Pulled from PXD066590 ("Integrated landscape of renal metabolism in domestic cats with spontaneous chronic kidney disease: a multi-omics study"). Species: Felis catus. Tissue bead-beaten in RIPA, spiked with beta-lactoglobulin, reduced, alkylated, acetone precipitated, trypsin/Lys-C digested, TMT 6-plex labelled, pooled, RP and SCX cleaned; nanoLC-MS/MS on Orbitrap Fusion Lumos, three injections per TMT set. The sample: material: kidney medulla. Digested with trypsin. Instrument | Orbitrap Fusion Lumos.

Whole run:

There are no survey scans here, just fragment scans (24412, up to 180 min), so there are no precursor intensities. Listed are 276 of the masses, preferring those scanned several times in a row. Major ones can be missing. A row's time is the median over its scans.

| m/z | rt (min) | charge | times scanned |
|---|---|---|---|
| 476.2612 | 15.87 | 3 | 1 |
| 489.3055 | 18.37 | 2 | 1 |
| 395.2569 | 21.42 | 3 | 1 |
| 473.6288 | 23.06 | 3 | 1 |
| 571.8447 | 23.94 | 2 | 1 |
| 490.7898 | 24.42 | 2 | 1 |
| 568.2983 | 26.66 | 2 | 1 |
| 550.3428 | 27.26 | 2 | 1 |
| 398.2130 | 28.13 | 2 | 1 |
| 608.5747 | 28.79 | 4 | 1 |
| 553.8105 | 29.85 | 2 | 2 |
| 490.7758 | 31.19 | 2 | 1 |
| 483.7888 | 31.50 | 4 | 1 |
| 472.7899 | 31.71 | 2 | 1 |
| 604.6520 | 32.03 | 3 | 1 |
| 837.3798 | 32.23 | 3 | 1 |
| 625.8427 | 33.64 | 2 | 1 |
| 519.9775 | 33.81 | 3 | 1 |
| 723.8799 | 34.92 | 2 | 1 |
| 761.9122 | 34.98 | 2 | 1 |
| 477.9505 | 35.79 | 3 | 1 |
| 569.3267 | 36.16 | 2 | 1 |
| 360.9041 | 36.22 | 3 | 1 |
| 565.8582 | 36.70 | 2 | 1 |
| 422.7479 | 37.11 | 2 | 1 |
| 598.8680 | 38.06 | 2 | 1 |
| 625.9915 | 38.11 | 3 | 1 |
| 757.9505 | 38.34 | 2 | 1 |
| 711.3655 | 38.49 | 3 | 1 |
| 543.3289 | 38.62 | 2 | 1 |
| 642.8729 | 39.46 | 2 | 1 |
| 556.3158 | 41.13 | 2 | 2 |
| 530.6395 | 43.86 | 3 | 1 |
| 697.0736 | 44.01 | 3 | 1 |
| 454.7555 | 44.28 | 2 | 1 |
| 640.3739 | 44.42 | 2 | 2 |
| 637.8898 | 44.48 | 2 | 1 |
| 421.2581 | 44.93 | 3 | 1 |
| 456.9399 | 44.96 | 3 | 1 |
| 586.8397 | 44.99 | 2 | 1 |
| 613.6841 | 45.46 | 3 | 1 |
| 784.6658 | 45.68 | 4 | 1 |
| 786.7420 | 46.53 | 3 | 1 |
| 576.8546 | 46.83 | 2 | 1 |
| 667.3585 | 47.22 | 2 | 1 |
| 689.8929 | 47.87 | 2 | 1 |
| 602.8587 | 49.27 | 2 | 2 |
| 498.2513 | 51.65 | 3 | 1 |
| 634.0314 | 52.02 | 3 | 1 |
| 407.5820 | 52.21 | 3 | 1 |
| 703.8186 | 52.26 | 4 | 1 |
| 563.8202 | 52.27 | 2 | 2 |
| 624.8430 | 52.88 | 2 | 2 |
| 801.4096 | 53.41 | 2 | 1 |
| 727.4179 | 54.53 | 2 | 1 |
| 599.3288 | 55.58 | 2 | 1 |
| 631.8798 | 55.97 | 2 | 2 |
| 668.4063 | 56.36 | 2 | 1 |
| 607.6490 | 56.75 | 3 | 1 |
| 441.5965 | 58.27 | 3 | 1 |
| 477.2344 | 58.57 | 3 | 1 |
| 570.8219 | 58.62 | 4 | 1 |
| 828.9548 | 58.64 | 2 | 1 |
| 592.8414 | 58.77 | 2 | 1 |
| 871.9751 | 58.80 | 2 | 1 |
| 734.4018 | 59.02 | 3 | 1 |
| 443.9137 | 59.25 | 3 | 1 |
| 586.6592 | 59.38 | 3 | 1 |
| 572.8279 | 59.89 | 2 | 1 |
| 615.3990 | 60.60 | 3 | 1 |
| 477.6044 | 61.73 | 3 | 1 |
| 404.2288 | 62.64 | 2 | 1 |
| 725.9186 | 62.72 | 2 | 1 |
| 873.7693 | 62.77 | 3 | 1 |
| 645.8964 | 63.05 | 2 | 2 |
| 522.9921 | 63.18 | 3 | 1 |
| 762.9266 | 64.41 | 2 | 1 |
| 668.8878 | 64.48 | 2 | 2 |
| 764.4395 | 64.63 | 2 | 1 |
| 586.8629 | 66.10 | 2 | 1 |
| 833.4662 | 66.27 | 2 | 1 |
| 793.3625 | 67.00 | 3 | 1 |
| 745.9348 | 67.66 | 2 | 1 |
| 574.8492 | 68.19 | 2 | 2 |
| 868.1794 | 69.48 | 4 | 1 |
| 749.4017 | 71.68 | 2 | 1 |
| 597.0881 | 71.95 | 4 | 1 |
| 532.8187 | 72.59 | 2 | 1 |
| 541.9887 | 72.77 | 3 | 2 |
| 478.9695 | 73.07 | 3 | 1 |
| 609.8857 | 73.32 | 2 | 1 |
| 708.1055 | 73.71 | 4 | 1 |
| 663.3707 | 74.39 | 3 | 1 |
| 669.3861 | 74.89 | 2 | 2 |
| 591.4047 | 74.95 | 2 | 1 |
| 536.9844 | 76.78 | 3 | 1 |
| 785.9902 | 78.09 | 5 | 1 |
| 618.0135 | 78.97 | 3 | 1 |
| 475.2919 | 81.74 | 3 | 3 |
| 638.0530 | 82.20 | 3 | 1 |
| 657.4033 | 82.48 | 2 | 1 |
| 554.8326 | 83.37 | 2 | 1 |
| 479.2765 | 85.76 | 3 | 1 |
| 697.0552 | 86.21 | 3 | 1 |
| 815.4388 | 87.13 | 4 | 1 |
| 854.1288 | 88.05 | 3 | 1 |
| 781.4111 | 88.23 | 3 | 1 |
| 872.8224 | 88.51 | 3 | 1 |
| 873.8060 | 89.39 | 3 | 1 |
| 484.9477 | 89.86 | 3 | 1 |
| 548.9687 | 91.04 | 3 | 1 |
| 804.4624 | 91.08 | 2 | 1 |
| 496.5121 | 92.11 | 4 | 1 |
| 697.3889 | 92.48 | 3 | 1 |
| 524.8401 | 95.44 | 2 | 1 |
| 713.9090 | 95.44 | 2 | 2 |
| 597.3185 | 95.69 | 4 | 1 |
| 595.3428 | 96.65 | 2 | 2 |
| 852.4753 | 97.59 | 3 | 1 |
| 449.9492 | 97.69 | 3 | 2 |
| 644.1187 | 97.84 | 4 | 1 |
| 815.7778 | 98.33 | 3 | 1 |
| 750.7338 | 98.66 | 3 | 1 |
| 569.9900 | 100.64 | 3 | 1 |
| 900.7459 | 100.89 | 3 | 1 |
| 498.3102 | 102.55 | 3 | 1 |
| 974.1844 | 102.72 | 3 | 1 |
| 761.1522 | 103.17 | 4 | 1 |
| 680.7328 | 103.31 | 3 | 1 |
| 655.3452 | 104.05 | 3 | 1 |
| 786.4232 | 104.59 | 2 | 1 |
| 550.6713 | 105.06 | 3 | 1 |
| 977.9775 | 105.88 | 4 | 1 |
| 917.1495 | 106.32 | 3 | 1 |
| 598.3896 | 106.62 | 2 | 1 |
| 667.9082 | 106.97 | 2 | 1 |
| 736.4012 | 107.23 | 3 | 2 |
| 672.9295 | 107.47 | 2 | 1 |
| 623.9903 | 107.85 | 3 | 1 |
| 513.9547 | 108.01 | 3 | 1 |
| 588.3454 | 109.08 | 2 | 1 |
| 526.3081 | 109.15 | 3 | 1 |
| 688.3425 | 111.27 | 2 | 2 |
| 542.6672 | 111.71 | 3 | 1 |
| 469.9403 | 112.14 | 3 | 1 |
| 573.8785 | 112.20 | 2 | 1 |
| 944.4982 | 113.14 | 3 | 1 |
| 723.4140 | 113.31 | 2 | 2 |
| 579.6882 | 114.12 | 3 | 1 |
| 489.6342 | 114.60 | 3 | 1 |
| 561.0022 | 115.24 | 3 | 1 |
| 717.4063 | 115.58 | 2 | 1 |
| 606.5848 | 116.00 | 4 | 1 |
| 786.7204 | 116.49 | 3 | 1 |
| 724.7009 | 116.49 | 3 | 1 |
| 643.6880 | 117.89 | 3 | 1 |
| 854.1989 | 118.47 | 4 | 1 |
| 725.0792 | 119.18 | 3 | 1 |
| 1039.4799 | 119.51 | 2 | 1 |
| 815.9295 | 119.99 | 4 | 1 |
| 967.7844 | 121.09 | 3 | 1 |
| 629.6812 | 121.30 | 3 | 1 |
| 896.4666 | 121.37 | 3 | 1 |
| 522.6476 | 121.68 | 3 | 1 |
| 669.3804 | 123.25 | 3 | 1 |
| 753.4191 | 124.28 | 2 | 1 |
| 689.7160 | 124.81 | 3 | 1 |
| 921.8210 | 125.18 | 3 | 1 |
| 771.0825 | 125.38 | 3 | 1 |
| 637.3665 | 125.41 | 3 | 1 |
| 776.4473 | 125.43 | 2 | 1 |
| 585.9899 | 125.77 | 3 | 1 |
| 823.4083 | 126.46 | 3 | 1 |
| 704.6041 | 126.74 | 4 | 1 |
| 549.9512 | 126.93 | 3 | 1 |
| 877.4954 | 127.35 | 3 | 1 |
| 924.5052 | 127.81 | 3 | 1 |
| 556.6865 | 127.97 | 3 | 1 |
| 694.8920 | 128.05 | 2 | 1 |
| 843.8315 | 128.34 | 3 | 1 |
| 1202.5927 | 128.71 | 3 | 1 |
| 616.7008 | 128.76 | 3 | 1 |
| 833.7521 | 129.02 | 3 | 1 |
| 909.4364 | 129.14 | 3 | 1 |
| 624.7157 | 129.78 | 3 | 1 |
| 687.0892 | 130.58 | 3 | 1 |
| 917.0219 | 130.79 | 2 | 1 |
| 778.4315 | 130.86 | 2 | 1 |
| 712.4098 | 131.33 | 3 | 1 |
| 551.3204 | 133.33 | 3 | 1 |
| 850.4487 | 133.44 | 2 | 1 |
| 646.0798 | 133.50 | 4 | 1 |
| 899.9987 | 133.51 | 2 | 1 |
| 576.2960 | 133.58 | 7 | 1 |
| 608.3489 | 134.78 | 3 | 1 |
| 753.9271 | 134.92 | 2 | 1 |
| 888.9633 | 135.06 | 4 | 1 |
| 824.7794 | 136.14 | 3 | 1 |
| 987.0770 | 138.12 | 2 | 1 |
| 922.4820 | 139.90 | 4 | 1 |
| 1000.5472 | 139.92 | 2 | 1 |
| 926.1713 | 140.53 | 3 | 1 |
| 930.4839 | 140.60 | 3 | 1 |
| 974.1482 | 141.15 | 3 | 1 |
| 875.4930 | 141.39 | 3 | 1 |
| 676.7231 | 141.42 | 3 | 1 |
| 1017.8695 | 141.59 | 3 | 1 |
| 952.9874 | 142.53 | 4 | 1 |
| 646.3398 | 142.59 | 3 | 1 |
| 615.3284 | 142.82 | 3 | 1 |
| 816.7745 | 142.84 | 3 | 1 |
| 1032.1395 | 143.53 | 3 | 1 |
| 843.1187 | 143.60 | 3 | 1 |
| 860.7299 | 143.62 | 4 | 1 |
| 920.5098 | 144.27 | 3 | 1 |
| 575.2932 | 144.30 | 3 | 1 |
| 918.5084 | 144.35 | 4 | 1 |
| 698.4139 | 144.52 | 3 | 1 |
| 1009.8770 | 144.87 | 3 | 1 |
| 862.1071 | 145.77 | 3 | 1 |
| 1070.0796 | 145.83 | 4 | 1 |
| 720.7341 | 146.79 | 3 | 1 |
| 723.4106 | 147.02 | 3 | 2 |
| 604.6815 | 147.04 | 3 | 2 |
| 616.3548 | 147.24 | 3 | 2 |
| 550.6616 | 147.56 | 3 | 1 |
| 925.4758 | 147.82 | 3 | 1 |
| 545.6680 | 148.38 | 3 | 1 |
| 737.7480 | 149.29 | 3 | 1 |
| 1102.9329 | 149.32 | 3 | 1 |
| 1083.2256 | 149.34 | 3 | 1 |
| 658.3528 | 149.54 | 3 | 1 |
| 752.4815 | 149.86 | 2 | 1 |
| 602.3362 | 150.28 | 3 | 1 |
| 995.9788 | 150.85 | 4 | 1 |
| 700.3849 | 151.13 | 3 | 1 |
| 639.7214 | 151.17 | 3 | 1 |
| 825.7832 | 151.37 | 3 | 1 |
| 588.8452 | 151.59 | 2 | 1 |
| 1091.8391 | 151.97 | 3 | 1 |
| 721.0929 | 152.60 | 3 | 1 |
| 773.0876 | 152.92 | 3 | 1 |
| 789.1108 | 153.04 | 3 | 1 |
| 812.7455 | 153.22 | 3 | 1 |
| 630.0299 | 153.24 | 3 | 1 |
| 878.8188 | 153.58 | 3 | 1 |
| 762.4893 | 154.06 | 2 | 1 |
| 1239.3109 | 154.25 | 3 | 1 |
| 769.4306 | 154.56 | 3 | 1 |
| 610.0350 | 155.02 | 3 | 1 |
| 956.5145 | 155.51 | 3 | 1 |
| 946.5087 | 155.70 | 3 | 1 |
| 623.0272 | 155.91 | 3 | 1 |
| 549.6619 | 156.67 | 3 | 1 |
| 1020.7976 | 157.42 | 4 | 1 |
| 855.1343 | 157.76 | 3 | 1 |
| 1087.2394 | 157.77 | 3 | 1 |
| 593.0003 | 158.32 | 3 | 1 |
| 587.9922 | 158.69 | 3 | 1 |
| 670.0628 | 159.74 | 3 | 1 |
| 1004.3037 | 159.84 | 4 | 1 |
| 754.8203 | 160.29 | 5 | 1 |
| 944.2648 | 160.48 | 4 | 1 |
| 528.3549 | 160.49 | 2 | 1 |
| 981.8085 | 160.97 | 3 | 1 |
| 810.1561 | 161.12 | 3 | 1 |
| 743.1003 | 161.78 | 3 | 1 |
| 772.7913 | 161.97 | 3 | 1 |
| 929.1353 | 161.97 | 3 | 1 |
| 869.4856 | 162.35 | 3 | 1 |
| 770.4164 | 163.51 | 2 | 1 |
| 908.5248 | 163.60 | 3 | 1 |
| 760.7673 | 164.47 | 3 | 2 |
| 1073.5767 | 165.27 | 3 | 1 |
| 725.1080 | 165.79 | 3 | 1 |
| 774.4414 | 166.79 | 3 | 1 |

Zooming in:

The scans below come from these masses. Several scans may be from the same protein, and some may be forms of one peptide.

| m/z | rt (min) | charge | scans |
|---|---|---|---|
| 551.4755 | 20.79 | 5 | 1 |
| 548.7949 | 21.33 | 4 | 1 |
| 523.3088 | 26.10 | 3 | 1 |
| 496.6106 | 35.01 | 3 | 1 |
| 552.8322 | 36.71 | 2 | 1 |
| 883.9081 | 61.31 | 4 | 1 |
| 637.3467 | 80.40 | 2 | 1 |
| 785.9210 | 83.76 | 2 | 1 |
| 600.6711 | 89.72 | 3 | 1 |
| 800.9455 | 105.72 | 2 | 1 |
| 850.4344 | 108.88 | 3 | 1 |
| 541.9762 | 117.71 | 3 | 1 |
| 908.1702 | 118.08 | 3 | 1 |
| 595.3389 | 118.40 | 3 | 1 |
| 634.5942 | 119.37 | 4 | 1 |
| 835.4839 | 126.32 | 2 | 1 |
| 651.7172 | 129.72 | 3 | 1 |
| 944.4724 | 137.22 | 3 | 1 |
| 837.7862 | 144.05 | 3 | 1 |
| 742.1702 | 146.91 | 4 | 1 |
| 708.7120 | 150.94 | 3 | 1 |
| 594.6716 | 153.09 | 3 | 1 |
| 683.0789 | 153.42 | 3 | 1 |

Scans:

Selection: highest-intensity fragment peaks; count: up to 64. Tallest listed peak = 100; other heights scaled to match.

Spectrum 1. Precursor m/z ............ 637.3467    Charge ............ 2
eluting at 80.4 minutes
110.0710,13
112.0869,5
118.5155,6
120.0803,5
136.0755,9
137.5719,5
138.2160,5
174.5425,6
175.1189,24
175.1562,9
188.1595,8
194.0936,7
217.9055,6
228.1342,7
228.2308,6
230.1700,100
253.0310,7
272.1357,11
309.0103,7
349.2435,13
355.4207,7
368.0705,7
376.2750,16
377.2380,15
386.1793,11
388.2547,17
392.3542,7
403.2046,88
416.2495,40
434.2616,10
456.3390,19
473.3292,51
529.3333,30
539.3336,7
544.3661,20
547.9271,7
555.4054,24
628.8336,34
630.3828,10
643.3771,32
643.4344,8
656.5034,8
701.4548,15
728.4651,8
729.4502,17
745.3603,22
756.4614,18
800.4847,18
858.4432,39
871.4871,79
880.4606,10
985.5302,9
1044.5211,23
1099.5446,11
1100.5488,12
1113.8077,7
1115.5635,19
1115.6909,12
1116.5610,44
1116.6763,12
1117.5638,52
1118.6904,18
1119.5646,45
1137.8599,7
Interpreted peaks:
175.12,y1 +R
403.20,y3 +NN
745.36,y6 +NLD
858.44,y7 +I
416.25,b1 +[TMT6plex]-W
529.33,b2 +I
643.38,b3 +N
756.46,b4 +L
871.49,b5 +D
985.53,b6 +N
272.14,y2-NH3
386.18,y3-NH3
388.25,a1
728.47,a4
628.83,precursor-NH3(2+)
112.09,R-NH3 immonium
230.17,intact tag
Proposed peptide: [TMT6plex]-WINLDNNR
ID confidence: 0.99

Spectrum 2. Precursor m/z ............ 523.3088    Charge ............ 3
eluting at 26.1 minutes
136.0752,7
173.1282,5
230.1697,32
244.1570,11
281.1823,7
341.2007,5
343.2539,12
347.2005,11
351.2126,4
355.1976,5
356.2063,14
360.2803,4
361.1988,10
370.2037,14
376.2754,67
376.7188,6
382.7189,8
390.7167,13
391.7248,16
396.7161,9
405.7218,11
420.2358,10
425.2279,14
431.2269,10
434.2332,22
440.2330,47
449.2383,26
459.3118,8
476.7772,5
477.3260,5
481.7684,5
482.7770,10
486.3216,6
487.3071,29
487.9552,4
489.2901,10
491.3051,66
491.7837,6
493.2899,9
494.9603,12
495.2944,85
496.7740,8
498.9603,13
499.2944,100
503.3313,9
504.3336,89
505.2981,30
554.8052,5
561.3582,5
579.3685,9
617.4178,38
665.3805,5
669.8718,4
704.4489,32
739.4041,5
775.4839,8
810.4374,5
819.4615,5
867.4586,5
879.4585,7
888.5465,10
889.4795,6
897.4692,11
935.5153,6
Interpreted peaks: no ion series assigned
Proposed peptide: unknown

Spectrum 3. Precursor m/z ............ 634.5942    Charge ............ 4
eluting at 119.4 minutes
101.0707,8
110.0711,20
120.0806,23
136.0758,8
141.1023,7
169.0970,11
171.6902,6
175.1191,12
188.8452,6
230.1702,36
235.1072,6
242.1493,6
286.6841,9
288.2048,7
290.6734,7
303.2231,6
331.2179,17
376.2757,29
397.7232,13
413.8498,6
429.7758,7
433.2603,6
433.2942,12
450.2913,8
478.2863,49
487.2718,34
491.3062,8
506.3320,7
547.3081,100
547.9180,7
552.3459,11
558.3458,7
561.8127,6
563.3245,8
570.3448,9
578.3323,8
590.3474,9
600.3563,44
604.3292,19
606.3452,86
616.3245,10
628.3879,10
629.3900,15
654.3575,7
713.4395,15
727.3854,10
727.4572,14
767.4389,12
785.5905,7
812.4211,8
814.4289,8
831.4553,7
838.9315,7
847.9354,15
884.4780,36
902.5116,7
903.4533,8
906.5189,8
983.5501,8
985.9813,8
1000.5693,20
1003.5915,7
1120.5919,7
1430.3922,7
Interpreted peaks:
175.12,y1 +R
288.20,y2 +L
884.48,y7
983.55,y8 +V
812.42,y14(2+)
847.94,y15(2+) +A
487.27,b2 +[TMT6plex]-QE
600.36,b3 +I
713.44,b4 +L
616.32,y5-H2O
838.93,y15-H2O(2+)
903.45,y16-NH3(2+)
101.07,Q immonium
110.07,H immonium
230.17,intact tag
Proposed peptide: [TMT6plex]-QEILQASSELSHVHIQSMLR
ID confidence: 0.99

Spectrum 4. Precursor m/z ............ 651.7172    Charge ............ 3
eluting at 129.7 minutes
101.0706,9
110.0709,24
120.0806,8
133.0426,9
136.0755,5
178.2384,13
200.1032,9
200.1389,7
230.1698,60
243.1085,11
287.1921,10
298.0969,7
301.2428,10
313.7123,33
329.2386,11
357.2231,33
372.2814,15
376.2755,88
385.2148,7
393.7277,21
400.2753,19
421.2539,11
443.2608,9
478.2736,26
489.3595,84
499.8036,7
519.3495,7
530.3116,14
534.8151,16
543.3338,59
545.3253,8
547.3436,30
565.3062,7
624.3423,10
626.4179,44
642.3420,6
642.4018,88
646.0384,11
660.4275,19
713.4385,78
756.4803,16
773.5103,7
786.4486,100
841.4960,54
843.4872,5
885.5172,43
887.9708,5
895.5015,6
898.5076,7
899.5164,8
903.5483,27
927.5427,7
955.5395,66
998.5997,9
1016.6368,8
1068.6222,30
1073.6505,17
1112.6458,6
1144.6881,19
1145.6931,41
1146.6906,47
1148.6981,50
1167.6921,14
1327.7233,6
Interpreted peaks:
376.28,y1 +K[TMT6plex]
489.36,y2 +L
626.42,y3 +H
313.71,y3(2+)
786.45,y4 +C[Carbamidomethyl]
393.73,y4(2+)
885.52,y5 +V
443.26,y5(2+)
998.60,y6 +L
499.80,y6(2+)
1112.65,y7 +N
329.24,b1 +[TMT6plex]-V
543.33,b3 +VD
642.40,b4 +V
713.44,b5 +A
841.50,b6 +Q
955.54,b7 +N
1068.62,b8 +L
1167.69,b9 +V
1327.72,b10 +C[Carbamidomethyl]
385.21,y4-NH3(2+)
301.24,a1
927.54,a7
646.04,precursor-NH3(3+)
200.10,AQ internal
243.11,QN internal
298.10,C[Carbamidomethyl]H internal
101.07,Q immonium
110.07,H immonium
133.04,C(cam) immonium
230.17,intact tag
Proposed peptide: [TMT6plex]-VVDVAQNLVC[Carbamidomethyl]HLK[TMT6plex]
ID confidence: 0.99

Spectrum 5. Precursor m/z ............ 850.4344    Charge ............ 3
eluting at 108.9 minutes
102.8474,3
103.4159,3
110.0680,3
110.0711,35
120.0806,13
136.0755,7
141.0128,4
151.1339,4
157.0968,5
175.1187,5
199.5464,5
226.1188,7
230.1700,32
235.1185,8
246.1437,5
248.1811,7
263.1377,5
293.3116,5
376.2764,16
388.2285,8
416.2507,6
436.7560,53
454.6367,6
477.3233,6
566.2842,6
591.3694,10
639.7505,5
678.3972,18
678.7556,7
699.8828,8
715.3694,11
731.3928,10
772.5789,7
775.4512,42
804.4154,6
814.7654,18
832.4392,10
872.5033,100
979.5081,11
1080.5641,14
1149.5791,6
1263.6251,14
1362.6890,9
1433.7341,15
Interpreted peaks:
376.28,y1 +K[TMT6plex]
477.32,y2 +T
591.37,y3 +N
678.40,y4 +S
775.45,y5 +P
388.23,y5(2+)
872.50,y6 +P
436.76,y6(2+)
416.25,b1 +[TMT6plex]-W
235.12,HP internal
110.07,H immonium
120.08,F immonium
230.17,intact tag
Proposed peptide: [TMT6plex]-WLSETFTC[Carbamidomethyl]N[Deamidated]VAHPPSNTK[TMT6plex] at M+1
ID confidence: 0.85

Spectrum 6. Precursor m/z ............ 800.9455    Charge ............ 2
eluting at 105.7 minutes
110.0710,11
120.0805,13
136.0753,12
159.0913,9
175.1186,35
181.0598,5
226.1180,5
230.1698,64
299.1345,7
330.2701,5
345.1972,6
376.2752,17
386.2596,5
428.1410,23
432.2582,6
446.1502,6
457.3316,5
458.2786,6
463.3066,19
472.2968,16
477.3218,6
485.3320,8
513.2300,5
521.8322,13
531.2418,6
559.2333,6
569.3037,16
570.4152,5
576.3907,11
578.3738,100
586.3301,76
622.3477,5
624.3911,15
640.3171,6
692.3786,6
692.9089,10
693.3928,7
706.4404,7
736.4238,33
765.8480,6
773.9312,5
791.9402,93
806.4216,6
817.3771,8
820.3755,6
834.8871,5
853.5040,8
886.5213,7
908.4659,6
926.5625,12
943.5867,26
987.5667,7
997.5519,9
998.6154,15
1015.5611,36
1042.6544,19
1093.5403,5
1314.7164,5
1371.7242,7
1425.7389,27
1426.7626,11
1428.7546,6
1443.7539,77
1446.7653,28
Interpreted peaks:
175.12,y1 +R
432.26,y4 +GSL
586.33,y6 +PG
943.59,y7 +K[TMT6plex]
472.30,y7(2+)
1042.65,y8 +V
521.83,y8(2+)
578.37,y9(2+) +L
692.91,y12(2+) +GGD
736.42,y13(2+) +S
446.15,b5
559.23,b6 +L
1015.56,b8 +VK[TMT6plex]
1426.76,b13
569.30,y6-NH3
926.56,y7-NH3
428.14,b5-H2O
997.55,b8-H2O
531.24,a6
987.57,a8
791.94,precursor-H2O(2+)
299.13,PGGS internal
457.33,VK[TMT6plex] internal
570.42,LVK[TMT6plex] internal
230.17,intact tag
Proposed peptide: ESGGDLVK[TMT6plex]PGGSLR
ID confidence: 0.99

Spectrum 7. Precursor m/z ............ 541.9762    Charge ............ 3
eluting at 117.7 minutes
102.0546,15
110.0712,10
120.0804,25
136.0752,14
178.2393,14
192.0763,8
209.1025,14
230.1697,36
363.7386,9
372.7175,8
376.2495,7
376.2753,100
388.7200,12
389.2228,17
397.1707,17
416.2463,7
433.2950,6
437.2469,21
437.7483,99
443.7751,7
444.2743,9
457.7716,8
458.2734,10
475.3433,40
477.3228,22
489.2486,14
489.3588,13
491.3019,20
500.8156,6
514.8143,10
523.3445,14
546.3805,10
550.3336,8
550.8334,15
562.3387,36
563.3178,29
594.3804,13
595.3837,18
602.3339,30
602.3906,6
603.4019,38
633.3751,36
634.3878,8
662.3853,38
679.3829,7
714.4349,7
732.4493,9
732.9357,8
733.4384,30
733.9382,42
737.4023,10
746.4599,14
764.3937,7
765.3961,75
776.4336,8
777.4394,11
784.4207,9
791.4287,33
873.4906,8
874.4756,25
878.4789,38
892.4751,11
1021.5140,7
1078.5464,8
Interpreted peaks:
376.28,y1 +K[TMT6plex]
475.34,y2 +V
546.38,y3 +A
603.40,y4 +G
732.45,y5 +E
416.25,b1 +[TMT6plex]-W
563.32,b2 +F
662.39,b3 +V
791.43,b4 +E
892.48,b5 +T
1021.51,b6 +E
1078.55,b7 +G
714.43,y5-H2O
634.39,a3
102.05,E immonium
120.08,F immonium
230.17,intact tag
Proposed peptide: [TMT6plex]-WFVETEGAVK[TMT6plex]
ID confidence: 0.99

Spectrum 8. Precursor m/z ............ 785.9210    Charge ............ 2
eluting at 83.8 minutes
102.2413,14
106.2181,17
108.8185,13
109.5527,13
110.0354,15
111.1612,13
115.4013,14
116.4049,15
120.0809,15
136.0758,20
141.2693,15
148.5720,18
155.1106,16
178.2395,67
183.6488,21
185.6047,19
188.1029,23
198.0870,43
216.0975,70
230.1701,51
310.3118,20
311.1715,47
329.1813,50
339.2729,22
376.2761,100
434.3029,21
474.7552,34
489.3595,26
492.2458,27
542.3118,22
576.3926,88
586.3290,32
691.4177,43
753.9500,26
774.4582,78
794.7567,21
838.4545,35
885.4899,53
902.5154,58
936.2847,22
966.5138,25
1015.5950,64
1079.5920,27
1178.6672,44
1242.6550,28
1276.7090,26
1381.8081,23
Interpreted peaks:
376.28,y1 +K[TMT6plex]
489.36,y2 +L
576.39,y3 +S
691.42,y4 +D
838.45,y5 +M[Oxidation]
966.51,y6 +Q
1079.59,y7 +L
1242.66,y8 +Y
216.10,b2 +NT
329.18,b3 +L
492.25,b4 +Y
774.46,y5-CH4SO
902.52,y6-CH4SO
474.76,y6-H2O(2+)
1015.60,y7-CH4SO
1178.67,y8-CH4SO
198.09,b2-H2O
311.17,b3-H2O
188.10,a2
136.08,Y immonium
230.17,intact tag
Proposed peptide: NTLYLQM[Oxidation]DSLK[TMT6plex]
ID confidence: 0.99

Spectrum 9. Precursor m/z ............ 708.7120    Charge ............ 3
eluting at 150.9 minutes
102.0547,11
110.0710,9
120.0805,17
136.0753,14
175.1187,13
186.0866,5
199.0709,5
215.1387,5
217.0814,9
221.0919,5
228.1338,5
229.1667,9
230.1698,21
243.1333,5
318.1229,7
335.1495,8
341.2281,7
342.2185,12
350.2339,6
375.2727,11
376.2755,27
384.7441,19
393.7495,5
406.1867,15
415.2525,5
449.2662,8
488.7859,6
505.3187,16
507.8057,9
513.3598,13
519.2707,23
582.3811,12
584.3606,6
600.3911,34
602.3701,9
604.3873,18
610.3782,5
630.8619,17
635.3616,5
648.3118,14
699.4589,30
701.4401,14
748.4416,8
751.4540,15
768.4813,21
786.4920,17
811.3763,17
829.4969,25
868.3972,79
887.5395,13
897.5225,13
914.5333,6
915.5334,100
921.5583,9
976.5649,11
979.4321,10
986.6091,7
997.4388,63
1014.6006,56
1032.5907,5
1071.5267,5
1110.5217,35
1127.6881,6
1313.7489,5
Interpreted peaks:
175.12,y1 +R
335.15,y2 +C[Carbamidomethyl]
406.19,y3 +A
519.27,y4 +I
648.31,y5 +E
811.38,y6 +Y
868.40,y7 +G
997.44,y8 +E
1110.52,y9 +I
513.36,b3 +[TMT6plex]-IGL
600.39,b4 +S
699.46,b5 +V
786.49,b6 +S
915.53,b7 +E
1014.60,b8 +V
1127.69,b9 +I
1313.75,b11 +EG
318.12,y2-NH3
979.43,y8-H2O
582.38,b4-H2O
768.48,b6-H2O
897.52,b7-H2O
887.54,a7
986.61,a8
199.07,SE-H2O internal
215.14,IE-CO internal
217.08,SE internal
221.09,GY internal
243.13,IE internal
102.05,E immonium
136.08,Y immonium
230.17,intact tag
Proposed peptide: [TMT6plex]-IGLSVSEVIEGYEIAC[Carbamidomethyl]R
ID confidence: 0.99
Probable second peptide in the scan: [TMT6plex]-SALTVQFVQGIFVEK[TMT6plex]/3 at m/z 708.75, with y1 376.28, y2 505.32, b4 602.37, y3 604.39, b5 701.44, y4 751.45, b6 829.50, y6 921.56, b7 976.56

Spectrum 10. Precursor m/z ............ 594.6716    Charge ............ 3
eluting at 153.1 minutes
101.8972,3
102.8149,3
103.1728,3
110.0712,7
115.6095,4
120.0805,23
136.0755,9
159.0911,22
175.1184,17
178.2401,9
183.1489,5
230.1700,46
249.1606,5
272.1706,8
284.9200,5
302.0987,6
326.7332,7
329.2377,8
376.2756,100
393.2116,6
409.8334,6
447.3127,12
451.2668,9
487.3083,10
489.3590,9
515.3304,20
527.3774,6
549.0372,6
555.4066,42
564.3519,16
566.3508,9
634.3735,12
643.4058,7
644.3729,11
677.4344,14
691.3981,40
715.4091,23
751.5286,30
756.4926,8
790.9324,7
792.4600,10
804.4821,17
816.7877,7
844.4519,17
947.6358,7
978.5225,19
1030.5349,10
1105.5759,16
Interpreted peaks:
175.12,y1 +R
451.27,y3 +YL
564.35,y4 +L
677.43,y5 +L
792.46,y6 +D
978.52,y8 +GE
487.31,b3 +[TMT6plex]-IGS
634.37,b4 +F
691.40,b5 +G
804.48,b6 +L
1105.58,b9 +GED
302.10,GED internal
120.08,F immonium
136.08,Y immonium
230.17,intact tag
Proposed peptide: [TMT6plex]-IGSFGLGEDLLYLR
ID confidence: 0.99

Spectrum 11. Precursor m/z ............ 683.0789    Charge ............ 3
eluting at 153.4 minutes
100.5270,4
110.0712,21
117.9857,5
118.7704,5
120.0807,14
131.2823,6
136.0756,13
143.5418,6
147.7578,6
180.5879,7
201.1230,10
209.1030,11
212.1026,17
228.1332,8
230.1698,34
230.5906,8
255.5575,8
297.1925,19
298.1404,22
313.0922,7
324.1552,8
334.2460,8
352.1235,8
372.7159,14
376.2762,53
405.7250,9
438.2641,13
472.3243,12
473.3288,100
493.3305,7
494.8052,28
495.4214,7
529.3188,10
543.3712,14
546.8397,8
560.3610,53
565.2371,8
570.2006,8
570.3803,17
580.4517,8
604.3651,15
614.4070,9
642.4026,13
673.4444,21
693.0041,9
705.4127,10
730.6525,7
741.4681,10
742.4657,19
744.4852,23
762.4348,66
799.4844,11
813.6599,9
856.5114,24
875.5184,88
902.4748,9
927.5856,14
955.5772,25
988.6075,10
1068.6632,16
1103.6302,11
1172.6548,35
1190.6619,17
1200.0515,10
Interpreted peaks:
376.28,y1 +K[TMT6plex]
473.33,y2 +P
560.36,y3 +S
673.44,y4 +I
744.49,y5 +A
604.37,b3 +[TMT6plex]-QFV
705.41,b4 +T
762.43,b5 +G
875.52,b6 +I
988.61,b7 +I
1103.63,b8 +D
1190.66,b9 +S
1172.65,b9-H2O
201.12,VT internal
120.08,F immonium
230.17,intact tag
Proposed peptide: [TMT6plex]-QFVTGIIDSLAISPK[TMT6plex]
ID confidence: 0.99

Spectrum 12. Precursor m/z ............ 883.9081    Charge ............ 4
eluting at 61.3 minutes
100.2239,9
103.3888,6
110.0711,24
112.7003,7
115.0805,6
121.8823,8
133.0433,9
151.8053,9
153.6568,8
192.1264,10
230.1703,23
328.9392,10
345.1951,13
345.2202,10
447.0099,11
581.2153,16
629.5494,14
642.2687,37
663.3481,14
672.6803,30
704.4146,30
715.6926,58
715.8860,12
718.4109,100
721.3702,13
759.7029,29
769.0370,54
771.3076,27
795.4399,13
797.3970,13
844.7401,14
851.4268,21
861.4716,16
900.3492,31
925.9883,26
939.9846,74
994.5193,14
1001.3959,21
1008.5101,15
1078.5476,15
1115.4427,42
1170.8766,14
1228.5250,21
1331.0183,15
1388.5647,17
Interpreted peaks:
642.27,y5
771.31,y6 +E
900.35,y7 +E
1001.40,y8 +T
1115.44,y9 +N
1228.53,y10 +I
1388.56,y11 +C[Carbamidomethyl]
851.43,b5
1078.55,b7 +LN
718.41,b8(2+) +K[TMT6plex]
795.44,b10(2+) +PG
939.98,b12(2+) +C[Carbamidomethyl]E
1008.51,b13(2+) +H
672.68,b13(3+)
715.69,b14(3+) +E
769.04,b15(3+) +C[Carbamidomethyl]
844.74,b17(3+) +IN
581.22,PGC[Carbamidomethyl]EH internal
110.07,H immonium
133.04,C(cam) immonium
230.17,intact tag
Proposed peptide: [TMT6plex]-INYC[Carbamidomethyl]ALNK[TMT6plex]PGC[Carbamidomethyl]EHEC[Carbamidomethyl]INTEEGYSC[Carbamidomethyl]R
ID confidence: 0.99

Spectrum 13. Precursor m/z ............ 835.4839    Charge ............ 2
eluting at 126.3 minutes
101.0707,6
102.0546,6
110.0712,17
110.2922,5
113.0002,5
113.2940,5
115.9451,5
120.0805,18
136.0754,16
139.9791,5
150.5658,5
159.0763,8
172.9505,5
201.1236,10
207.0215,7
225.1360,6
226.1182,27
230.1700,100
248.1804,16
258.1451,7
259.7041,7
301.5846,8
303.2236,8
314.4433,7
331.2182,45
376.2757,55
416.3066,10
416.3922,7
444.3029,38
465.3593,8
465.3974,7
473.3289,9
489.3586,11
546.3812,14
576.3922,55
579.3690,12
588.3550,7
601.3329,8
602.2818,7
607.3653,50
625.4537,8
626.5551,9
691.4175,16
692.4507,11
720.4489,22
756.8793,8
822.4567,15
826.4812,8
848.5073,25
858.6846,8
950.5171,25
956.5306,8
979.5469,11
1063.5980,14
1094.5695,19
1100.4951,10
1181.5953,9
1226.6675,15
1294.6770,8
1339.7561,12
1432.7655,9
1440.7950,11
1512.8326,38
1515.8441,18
Compared with scan 8, the neutral mass is about 99.13 Da heavier. The peaks in common include scan 8's y1, y2, y3 and y4.
Interpreted peaks:
376.28,y1 +K[TMT6plex]
489.36,y2 +L
576.39,y3 +S
691.42,y4 +D
822.46,y5 +M
950.52,y6 +Q
1063.60,y7 +L
1226.67,y8 +Y
1339.76,y9 +L
331.22,b1 +[TMT6plex]-T
444.30,b2 +L
607.37,b3 +Y
720.45,b4 +L
848.51,b5 +Q
979.55,b6 +M
1094.57,b7 +D
1181.60,b8 +S
1294.68,b9 +L
303.22,a1
416.31,a2
579.37,a3
692.45,a4
826.48,precursor-H2O(2+)
201.12,SL internal
101.07,Q immonium
136.08,Y immonium
230.17,intact tag
Proposed peptide: [TMT6plex]-TLYLQMDSLK[TMT6plex]
ID confidence: 0.99

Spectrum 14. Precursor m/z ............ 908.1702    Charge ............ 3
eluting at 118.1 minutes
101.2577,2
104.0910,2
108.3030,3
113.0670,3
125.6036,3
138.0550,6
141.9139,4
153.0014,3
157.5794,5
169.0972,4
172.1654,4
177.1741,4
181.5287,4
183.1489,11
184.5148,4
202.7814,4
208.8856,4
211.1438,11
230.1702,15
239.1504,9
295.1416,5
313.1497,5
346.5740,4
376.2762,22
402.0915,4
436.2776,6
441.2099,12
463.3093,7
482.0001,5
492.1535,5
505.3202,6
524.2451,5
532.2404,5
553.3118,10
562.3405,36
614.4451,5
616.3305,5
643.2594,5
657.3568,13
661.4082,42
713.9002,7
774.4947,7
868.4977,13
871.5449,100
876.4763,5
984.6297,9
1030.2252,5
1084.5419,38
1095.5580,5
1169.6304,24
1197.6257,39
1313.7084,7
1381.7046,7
Interpreted peaks:
376.28,y1 +K[TMT6plex]
505.32,y2 +E
562.34,y3 +G
661.41,y4 +V
774.49,y5 +I
871.54,y6 +P
436.28,y6(2+)
984.63,y7 +L
553.31,b5
1084.54,b10
1197.63,b11 +L
1381.70,b13 +PS
239.15,b2-NH3
1169.63,a11
169.10,PA internal
183.15,LP-CO internal
211.14,LP internal
295.14,PSQ-H2O internal
313.15,PSQ internal
441.21,PSQQ internal
532.24,PFTGE internal
230.17,intact tag
Proposed peptide: VRPAEPFTGELPSQQTLPIVGEK[TMT6plex]
ID confidence: 0.99

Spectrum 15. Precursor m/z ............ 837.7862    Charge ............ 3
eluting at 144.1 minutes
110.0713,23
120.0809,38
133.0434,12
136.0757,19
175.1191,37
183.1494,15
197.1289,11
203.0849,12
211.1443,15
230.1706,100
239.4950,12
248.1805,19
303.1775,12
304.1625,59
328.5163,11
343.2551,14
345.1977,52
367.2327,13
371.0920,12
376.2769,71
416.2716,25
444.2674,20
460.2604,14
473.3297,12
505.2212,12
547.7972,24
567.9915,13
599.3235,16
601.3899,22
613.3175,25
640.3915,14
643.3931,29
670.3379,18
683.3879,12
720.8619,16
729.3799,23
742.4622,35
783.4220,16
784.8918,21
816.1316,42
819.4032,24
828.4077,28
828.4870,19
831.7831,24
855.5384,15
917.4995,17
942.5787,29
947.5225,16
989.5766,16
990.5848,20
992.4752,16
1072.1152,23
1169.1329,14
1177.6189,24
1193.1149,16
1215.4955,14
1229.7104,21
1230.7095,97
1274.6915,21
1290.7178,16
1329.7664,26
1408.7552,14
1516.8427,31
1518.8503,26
Interpreted peaks:
175.12,y1 +R
303.18,y2 +Q
643.39,y5 +QLV
742.46,y6 +V
855.54,y7 +I
942.58,y8 +S
947.52,b6
547.80,b7(2+) +F
613.32,b8(2+) +M
670.34,b9(2+) +N
720.86,b10(2+) +T
784.89,b11(2+) +Q
828.41,b12(2+) +S
783.42,b5-NH3
819.40,b12-H2O(2+)
831.78,precursor-NH3(3+)
120.08,F immonium
230.17,intact tag
Proposed peptide: [TMT6plex]-ADREVFFMNTQSIVQLVQR at M+1
ID confidence: 0.95

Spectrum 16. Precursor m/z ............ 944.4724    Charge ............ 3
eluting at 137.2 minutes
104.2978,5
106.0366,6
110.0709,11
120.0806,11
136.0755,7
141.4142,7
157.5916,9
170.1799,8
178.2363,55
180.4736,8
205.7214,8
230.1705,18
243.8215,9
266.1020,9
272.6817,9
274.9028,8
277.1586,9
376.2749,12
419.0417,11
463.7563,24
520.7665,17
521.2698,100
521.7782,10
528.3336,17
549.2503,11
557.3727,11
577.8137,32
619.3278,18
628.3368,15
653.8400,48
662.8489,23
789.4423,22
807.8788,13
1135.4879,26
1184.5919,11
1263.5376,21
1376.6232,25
Interpreted peaks:
1135.49,y11
1263.54,y12 +Q
1376.62,y13 +I
528.33,b3 +[TMT6plex]-INA
789.44,b5 +FN
463.76,b6(2+) +H
521.27,b7(2+) +D
577.81,b8(2+) +I
628.34,b9(2+) +T
619.33,b9-H2O(2+)
662.85,b10-H2O(2+)
110.07,H immonium
120.08,F immonium
230.17,intact tag
Proposed peptide: [TMT6plex]-INAFNHDITSLIQGEESVGEGESR
ID confidence: 0.90

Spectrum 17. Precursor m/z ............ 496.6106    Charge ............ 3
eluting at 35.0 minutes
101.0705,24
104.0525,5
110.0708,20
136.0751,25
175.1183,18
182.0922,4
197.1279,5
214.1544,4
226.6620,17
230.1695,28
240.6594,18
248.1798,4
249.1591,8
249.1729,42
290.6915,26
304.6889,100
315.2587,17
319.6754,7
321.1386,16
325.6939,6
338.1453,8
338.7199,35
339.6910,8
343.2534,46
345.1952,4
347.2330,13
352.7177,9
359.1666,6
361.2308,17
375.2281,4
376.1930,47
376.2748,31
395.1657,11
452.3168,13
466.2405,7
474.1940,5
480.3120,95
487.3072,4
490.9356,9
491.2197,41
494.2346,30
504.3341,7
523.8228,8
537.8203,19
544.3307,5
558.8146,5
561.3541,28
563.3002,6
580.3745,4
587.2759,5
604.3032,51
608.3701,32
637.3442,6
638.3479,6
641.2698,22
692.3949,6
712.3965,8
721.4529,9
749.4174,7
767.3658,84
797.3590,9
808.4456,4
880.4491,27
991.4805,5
Interpreted peaks:
175.12,y1 +R
376.19,y3 +SN
491.22,y4 +D
604.30,y5 +L
767.37,y6 +Y
880.45,y7 +L
343.25,b1 +[TMT6plex]-I
480.31,b2 +H
240.66,b2(2+)
608.37,b3 +Q
304.69,b3(2+)
721.45,b4 +L
361.23,b4(2+)
359.17,y3-NH3
474.19,y4-NH3
587.28,y5-NH3
991.48,y8-NH3
352.72,b4-NH3(2+)
315.26,a1
452.32,a2
580.37,a3
490.94,precursor-NH3(3+)
101.07,Q immonium
110.07,H immonium
136.08,Y immonium
230.17,intact tag
Proposed peptide: [TMT6plex]-IHQLYLDSNR
ID confidence: 0.99

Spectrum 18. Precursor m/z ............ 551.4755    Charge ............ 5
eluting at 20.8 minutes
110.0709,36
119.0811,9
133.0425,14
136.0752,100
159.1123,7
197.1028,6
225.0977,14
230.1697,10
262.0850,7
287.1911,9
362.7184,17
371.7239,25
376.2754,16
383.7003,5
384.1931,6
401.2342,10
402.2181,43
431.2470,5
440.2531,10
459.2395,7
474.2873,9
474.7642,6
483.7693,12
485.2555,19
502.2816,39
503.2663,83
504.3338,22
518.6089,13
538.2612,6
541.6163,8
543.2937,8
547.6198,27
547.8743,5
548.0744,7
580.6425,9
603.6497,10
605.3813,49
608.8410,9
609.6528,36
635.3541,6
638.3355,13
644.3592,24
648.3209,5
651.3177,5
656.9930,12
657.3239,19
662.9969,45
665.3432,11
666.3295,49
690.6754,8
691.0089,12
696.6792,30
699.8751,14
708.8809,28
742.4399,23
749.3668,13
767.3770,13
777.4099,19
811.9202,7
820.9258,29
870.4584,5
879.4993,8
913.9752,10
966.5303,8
Interpreted peaks:
376.28,y1 +K[TMT6plex]
504.33,y2 +Q
605.38,y3 +T
742.44,y4 +H
371.72,y4(2+)
879.50,y5 +H
440.25,y5(2+)
966.53,y6 +S
483.77,y6(2+)
608.84,y8(2+) +LH
644.36,y9(2+) +A
708.88,y10(2+) +E
777.41,y11(2+) +H
518.61,y11(3+)
820.93,y12(2+) +S
547.62,y12(3+)
870.46,y13(2+) +V
580.64,y13(3+)
913.98,y14(2+) +S
609.65,y14(3+)
663.00,y15(3+) +C[Carbamidomethyl]
696.68,y16(3+) +T
287.19,b1 +[TMT6plex]-G
402.22,b2 +N[Deamidated]
503.27,b3 +T
666.33,b4 +Y
767.38,b5 +T
362.72,y4-H2O(2+)
431.25,y5-H2O(2+)
474.76,y6-H2O(2+)
543.29,y7-H2O(2+)
635.35,y9-H2O(2+)
699.88,y10-H2O(2+)
811.92,y12-H2O(2+)
485.26,b3-H2O
648.32,b4-H2O
749.37,b5-H2O
638.34,a4
547.87,precursor-H2O(5+)
548.07,precursor-NH3(5+)
197.10,SH-CO internal
225.10,SH internal
262.09,TC[Carbamidomethyl] internal
110.07,H immonium
133.04,C(cam) immonium
136.08,Y immonium
230.17,intact tag
Proposed peptide: [TMT6plex]-GN[Deamidated]TYTC[Carbamidomethyl]SVSHEALHSHHTQK[TMT6plex]
ID confidence: 0.95

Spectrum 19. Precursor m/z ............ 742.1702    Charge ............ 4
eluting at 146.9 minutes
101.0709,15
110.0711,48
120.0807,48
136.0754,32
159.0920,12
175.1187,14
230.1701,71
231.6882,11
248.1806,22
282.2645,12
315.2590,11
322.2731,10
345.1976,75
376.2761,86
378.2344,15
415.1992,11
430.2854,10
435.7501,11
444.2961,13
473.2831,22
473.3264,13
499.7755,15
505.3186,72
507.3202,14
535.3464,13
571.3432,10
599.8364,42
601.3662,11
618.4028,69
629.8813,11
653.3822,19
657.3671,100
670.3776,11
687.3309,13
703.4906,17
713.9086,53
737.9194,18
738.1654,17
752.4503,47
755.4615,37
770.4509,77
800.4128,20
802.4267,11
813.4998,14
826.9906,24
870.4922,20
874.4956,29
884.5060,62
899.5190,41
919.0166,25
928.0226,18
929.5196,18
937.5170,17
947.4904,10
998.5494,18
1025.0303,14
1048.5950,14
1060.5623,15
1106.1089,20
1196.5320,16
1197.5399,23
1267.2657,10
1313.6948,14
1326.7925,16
Interpreted peaks:
376.28,y1 +K[TMT6plex]
505.32,y2 +E
618.40,y3 +I
755.46,y4 +H
378.23,y4(2+)
870.49,y5 +D
435.75,y5(2+)
998.55,y6 +Q
499.78,y6(2+)
599.84,y8(2+) +SL
1313.69,y9 +D
874.50,y19(3+)
345.20,b1 +[TMT6plex]-N[Deamidated]
473.28,b4(2+) +GWK[TMT6plex]
571.34,b6(2+) +PV
657.37,b8(2+) +GD
713.91,b9(2+) +L
770.45,b10(2+) +L
826.99,b11(2+) +I
884.51,b12(2+) +D
928.02,b13(2+) +S
1048.60,b15(2+) +LQ
1106.11,b16(2+) +D
919.02,b13-H2O(2+)
737.92,precursor-NH3(4+)
601.37,GWK[TMT6plex] internal
101.07,Q immonium
110.07,H immonium
159.09,W immonium
230.17,intact tag
738.17,precursor-NH3(4+)+i
Proposed peptide: [TMT6plex]-N[Deamidated]GWK[TMT6plex]PVGDLLIDSLQDHIEK[TMT6plex]
ID confidence: 0.99

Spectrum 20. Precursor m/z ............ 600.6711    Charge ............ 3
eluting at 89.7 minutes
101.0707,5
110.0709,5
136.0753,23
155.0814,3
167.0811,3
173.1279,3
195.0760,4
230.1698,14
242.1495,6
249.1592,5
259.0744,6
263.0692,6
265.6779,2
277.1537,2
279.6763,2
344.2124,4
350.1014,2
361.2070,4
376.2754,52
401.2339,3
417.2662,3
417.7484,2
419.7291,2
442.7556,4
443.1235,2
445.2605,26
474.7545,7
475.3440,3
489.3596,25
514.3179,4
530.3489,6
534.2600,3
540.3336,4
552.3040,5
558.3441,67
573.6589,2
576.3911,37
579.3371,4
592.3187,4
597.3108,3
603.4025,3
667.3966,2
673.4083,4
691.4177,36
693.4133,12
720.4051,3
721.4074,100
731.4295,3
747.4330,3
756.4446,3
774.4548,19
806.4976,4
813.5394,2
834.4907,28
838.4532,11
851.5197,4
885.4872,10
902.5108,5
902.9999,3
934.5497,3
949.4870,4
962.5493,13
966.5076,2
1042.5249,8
Compared with scan 8, this peptide measures about 229.16 Da heavier. Shared peaks include that scan's y1, y2, y3, y4, y5 and y6. Moved by the same mass: that scan's b2 to 445.26, b3 to 558.34, b4 to 721.41.
Interpreted peaks:
376.28,y1 +K[TMT6plex]
489.36,y2 +L
576.39,y3 +S
691.42,y4 +D
838.45,y5 +M[Oxidation]
419.73,y5(2+)
966.51,y6 +Q
344.21,b1 +[TMT6plex]-N
445.26,b2 +T
558.34,b3 +L
721.41,b4 +Y
834.49,b5 +L
962.55,b6 +Q
673.41,y4-H2O
774.45,y5-CH4SO
902.51,y6-CH4SO
949.49,y6-NH3
474.75,y6-H2O(2+)
540.33,b3-H2O
417.27,a2
530.35,a3
693.41,a4
806.50,a5
934.55,a6
579.34,precursor-CH4SO(3+)
242.15,LQ internal
249.16,LY-CO internal
263.07,M[Oxidation]D internal
277.15,LY internal
350.10,M[Oxidation]DS internal
101.07,Q immonium
136.08,Y immonium
230.17,intact tag
Proposed peptide: [TMT6plex]-NTLYLQM[Oxidation]DSLK[TMT6plex]
ID confidence: 0.99

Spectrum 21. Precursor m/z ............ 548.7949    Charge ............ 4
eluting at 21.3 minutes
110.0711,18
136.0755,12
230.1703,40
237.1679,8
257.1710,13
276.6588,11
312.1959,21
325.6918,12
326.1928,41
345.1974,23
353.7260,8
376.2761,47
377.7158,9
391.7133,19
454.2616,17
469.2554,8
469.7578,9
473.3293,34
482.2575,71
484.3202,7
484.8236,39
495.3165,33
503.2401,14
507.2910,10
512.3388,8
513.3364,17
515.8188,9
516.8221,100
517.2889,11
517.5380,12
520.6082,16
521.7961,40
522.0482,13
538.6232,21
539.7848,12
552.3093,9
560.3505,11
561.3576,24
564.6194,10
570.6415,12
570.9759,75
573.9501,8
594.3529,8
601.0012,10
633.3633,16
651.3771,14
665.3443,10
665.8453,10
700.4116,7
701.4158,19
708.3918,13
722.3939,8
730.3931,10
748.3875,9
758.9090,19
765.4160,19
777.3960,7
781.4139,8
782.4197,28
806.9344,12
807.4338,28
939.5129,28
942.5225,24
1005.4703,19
Interpreted peaks:
376.28,y1 +K[TMT6plex]
473.33,y2 +P
237.17,y2(2+)
633.36,y3 +C[Carbamidomethyl]
748.39,y4 +D
1005.47,y6 +PC[Carbamidomethyl]
503.24,y6(2+)
730.39,y8(2+) +PK[TMT6plex]
758.91,y9(2+) +G
807.43,y10(2+) +P
538.62,y10(3+)
570.98,y11(3+) +P
345.20,b1 +[TMT6plex]-D
482.26,b2 +H
594.35,b7(2+)
520.61,b10(3+) +PC[Carbamidomethyl]D
573.95,b11(3+) +C[Carbamidomethyl]
454.26,a2
512.34,GPK[TMT6plex] internal
110.07,H immonium
230.17,intact tag
Proposed peptide: [TMT6plex]-DHPPGPK[TMT6plex]PC[Carbamidomethyl]DC[Carbamidomethyl]PK[TMT6plex]
ID confidence: 0.99

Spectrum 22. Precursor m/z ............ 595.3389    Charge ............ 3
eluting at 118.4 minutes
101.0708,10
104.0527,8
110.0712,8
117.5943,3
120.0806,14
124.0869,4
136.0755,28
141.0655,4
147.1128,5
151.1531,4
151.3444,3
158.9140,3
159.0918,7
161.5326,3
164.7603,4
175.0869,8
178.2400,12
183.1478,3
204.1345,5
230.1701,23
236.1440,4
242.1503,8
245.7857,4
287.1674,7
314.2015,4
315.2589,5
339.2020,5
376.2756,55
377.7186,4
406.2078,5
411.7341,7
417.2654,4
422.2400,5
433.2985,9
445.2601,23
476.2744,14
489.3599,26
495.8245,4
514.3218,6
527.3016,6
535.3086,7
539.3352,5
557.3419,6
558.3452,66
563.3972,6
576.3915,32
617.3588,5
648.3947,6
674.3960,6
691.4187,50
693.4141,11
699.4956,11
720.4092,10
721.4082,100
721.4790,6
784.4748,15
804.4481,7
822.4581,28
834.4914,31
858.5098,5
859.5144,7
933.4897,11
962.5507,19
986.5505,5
Compared with scan 20, the neutral mass is about 16.00 Da lighter. The peaks in common include scan 20's b3, b4, b5, b6, y1, y2, y3 and y4. Shifted by that mass, divided by the ion's charge: that scan's y5 to 822.46, y5(2+) to 411.73.
Interpreted peaks:
376.28,y1 +K[TMT6plex]
489.36,y2 +L
576.39,y3 +S
691.42,y4 +D
822.46,y5 +M
411.73,y5(2+)
445.26,b2 +[TMT6plex]-NT
558.35,b3 +L
721.41,b4 +Y
834.49,b5 +L
962.55,b6 +Q
674.40,y4-NH3
804.45,y5-H2O
933.49,y6-NH3
417.27,a2
693.41,a4
242.15,LQ internal
101.07,Q immonium
104.05,M immonium
136.08,Y immonium
230.17,intact tag
Proposed peptide: [TMT6plex]-NTLYLQMDSLK[TMT6plex]
ID confidence: 0.99

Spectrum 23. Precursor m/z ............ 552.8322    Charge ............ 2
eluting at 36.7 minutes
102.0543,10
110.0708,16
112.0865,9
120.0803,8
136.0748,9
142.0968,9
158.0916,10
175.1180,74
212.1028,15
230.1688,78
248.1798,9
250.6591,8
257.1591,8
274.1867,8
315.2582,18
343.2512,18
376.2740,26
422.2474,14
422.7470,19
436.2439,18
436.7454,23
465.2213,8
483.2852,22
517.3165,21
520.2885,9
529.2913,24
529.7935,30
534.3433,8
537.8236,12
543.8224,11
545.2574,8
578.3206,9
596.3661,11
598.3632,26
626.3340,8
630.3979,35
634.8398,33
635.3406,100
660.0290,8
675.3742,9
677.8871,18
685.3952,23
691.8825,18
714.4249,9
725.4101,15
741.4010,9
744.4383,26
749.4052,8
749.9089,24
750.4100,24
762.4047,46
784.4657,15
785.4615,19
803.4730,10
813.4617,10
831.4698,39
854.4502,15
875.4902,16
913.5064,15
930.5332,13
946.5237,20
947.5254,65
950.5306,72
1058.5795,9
Interpreted peaks:
175.12,y1 +R
274.19,y2 +V
675.37,y6
762.40,y7 +S
343.25,b1 +[TMT6plex]-I
517.32,b3 +SS
630.40,b4 +L
744.44,b5 +N
831.47,b6 +S
930.53,b7 +V
158.09,y1-NH3
257.16,y2-NH3
813.46,b6-H2O
913.51,b7-NH3
315.26,a1
803.47,a6
543.82,precursor-H2O(2+)
112.09,R-NH3 immonium
230.17,intact tag
Proposed peptide: [TMT6plex]-ISSLNSVR
ID confidence: 0.99

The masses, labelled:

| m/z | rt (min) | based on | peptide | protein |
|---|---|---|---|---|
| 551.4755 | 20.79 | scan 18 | [TMT6plex]-GN[Deamidated]TYTC[Carbamidomethyl]SVSHEALHSHHTQK[TMT6plex] | Ig-like domain-containing protein (A0ABI7Y1J8) |
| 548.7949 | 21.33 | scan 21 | [TMT6plex]-DHPPGPK[TMT6plex]PC[Carbamidomethyl]DC[Carbamidomethyl]PK[TMT6plex] | Ig-like domain-containing protein (A0ABI7Y1J8) |
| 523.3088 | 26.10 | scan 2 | not assigned | - |
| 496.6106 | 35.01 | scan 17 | [TMT6plex]-IHQLYLDSNR | PRELP |
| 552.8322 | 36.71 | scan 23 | [TMT6plex]-ISSLNSVR | ACACB |
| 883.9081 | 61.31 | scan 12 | [TMT6plex]-INYC[Carbamidomethyl]ALNK[TMT6plex]PGC[Carbamidomethyl]EHEC[Carbamidomethyl]INTEEGYSC[Carbamidomethyl]R | MATN2 |
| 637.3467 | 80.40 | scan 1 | [TMT6plex]-WINLDNNR | PRELP |
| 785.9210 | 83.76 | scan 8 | NTLYLQM[Oxidation]DSLK[TMT6plex] | Ig-like domain-containing protein (A0ABI7Y1J8) (or a close relative) |
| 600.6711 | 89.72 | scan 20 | [TMT6plex]-NTLYLQM[Oxidation]DSLK[TMT6plex] | Ig-like domain-containing protein (A0ABI7Y1J8) (or a close relative) |
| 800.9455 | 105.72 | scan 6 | ESGGDLVK[TMT6plex]PGGSLR | Ig-like domain-containing protein (A0ABI7Y1J8) |
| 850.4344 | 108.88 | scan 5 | [TMT6plex]-WLSETFTC[Carbamidomethyl]N[Deamidated]VAHPPSNTK[TMT6plex] at M+1 | Ig-like domain-containing protein (A0ABI7Y1J8) |
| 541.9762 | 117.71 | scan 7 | [TMT6plex]-WFVETEGAVK[TMT6plex] | ACACB |
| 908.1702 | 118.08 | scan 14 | VRPAEPFTGELPSQQTLPIVGEK[TMT6plex] | ACACB |
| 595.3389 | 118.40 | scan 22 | [TMT6plex]-NTLYLQMDSLK[TMT6plex] | Ig-like domain-containing protein (A0ABI7Y1J8) (or a close relative) |
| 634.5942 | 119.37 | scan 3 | [TMT6plex]-QEILQASSELSHVHIQSMLR | ACACB |
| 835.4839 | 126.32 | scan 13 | [TMT6plex]-TLYLQMDSLK[TMT6plex] | Ig-like domain-containing protein (A0ABI7Y1J8) (or a close relative) |
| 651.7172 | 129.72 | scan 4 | [TMT6plex]-VVDVAQNLVC[Carbamidomethyl]HLK[TMT6plex] | MX1 |
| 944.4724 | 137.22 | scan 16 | [TMT6plex]-INAFNHDITSLIQGEESVGEGESR | MX1 |
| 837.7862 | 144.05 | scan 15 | [TMT6plex]-ADREVFFMNTQSIVQLVQR at M+1 | ACACB |
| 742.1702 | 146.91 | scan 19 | [TMT6plex]-N[Deamidated]GWK[TMT6plex]PVGDLLIDSLQDHIEK[TMT6plex] | UTRN |
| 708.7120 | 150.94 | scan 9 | [TMT6plex]-IGLSVSEVIEGYEIAC[Carbamidomethyl]R | CCT8 |
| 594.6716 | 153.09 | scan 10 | [TMT6plex]-IGSFGLGEDLLYLR | ACACB |
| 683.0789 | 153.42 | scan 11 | [TMT6plex]-QFVTGIIDSLAISPK[TMT6plex] | MATN2 |

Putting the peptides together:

- Scans 1 and 17: 2 peptides of LRRNT domain-containing protein (PRELP, A0ABI7XYS0). These scans cover residues 127-134 and 241-250 of its 379 residues.
- Scans 3, 7, 10, 14, 15 and 23: 6 peptides of acetyl-CoA carboxylase (ACACB, A0ABI8AE72). These scans cover residues 967-989, 1097-1115, 1797-1810, 1870-1877, 2339-2358 and 2360-2369 of its 2456 residues.
- Scans 4 and 16: 2 peptides of Interferon-induced GTP-binding protein Mx1 (MX1, A0ABI7XYM1). These scans cover residues 258-270 and 439-462 of its 726 residues.
- Scans 5, 6, 8, 13, 18, 20, 21 and 22: 6 peptides of Ig-like domain-containing protein (A0ABI7Y1J8). These scans cover residues 25-38, 96-106, 212-229, 238-250 and 444-463 of its 471 residues. 2 of the peptides could also come from a close relative.
- Scans 11 and 12: 2 peptides of VWFA domain-containing protein (MATN2, A0ABI7ZMB3). These scans cover residues 404-428 and 677-691 of its 957 residues.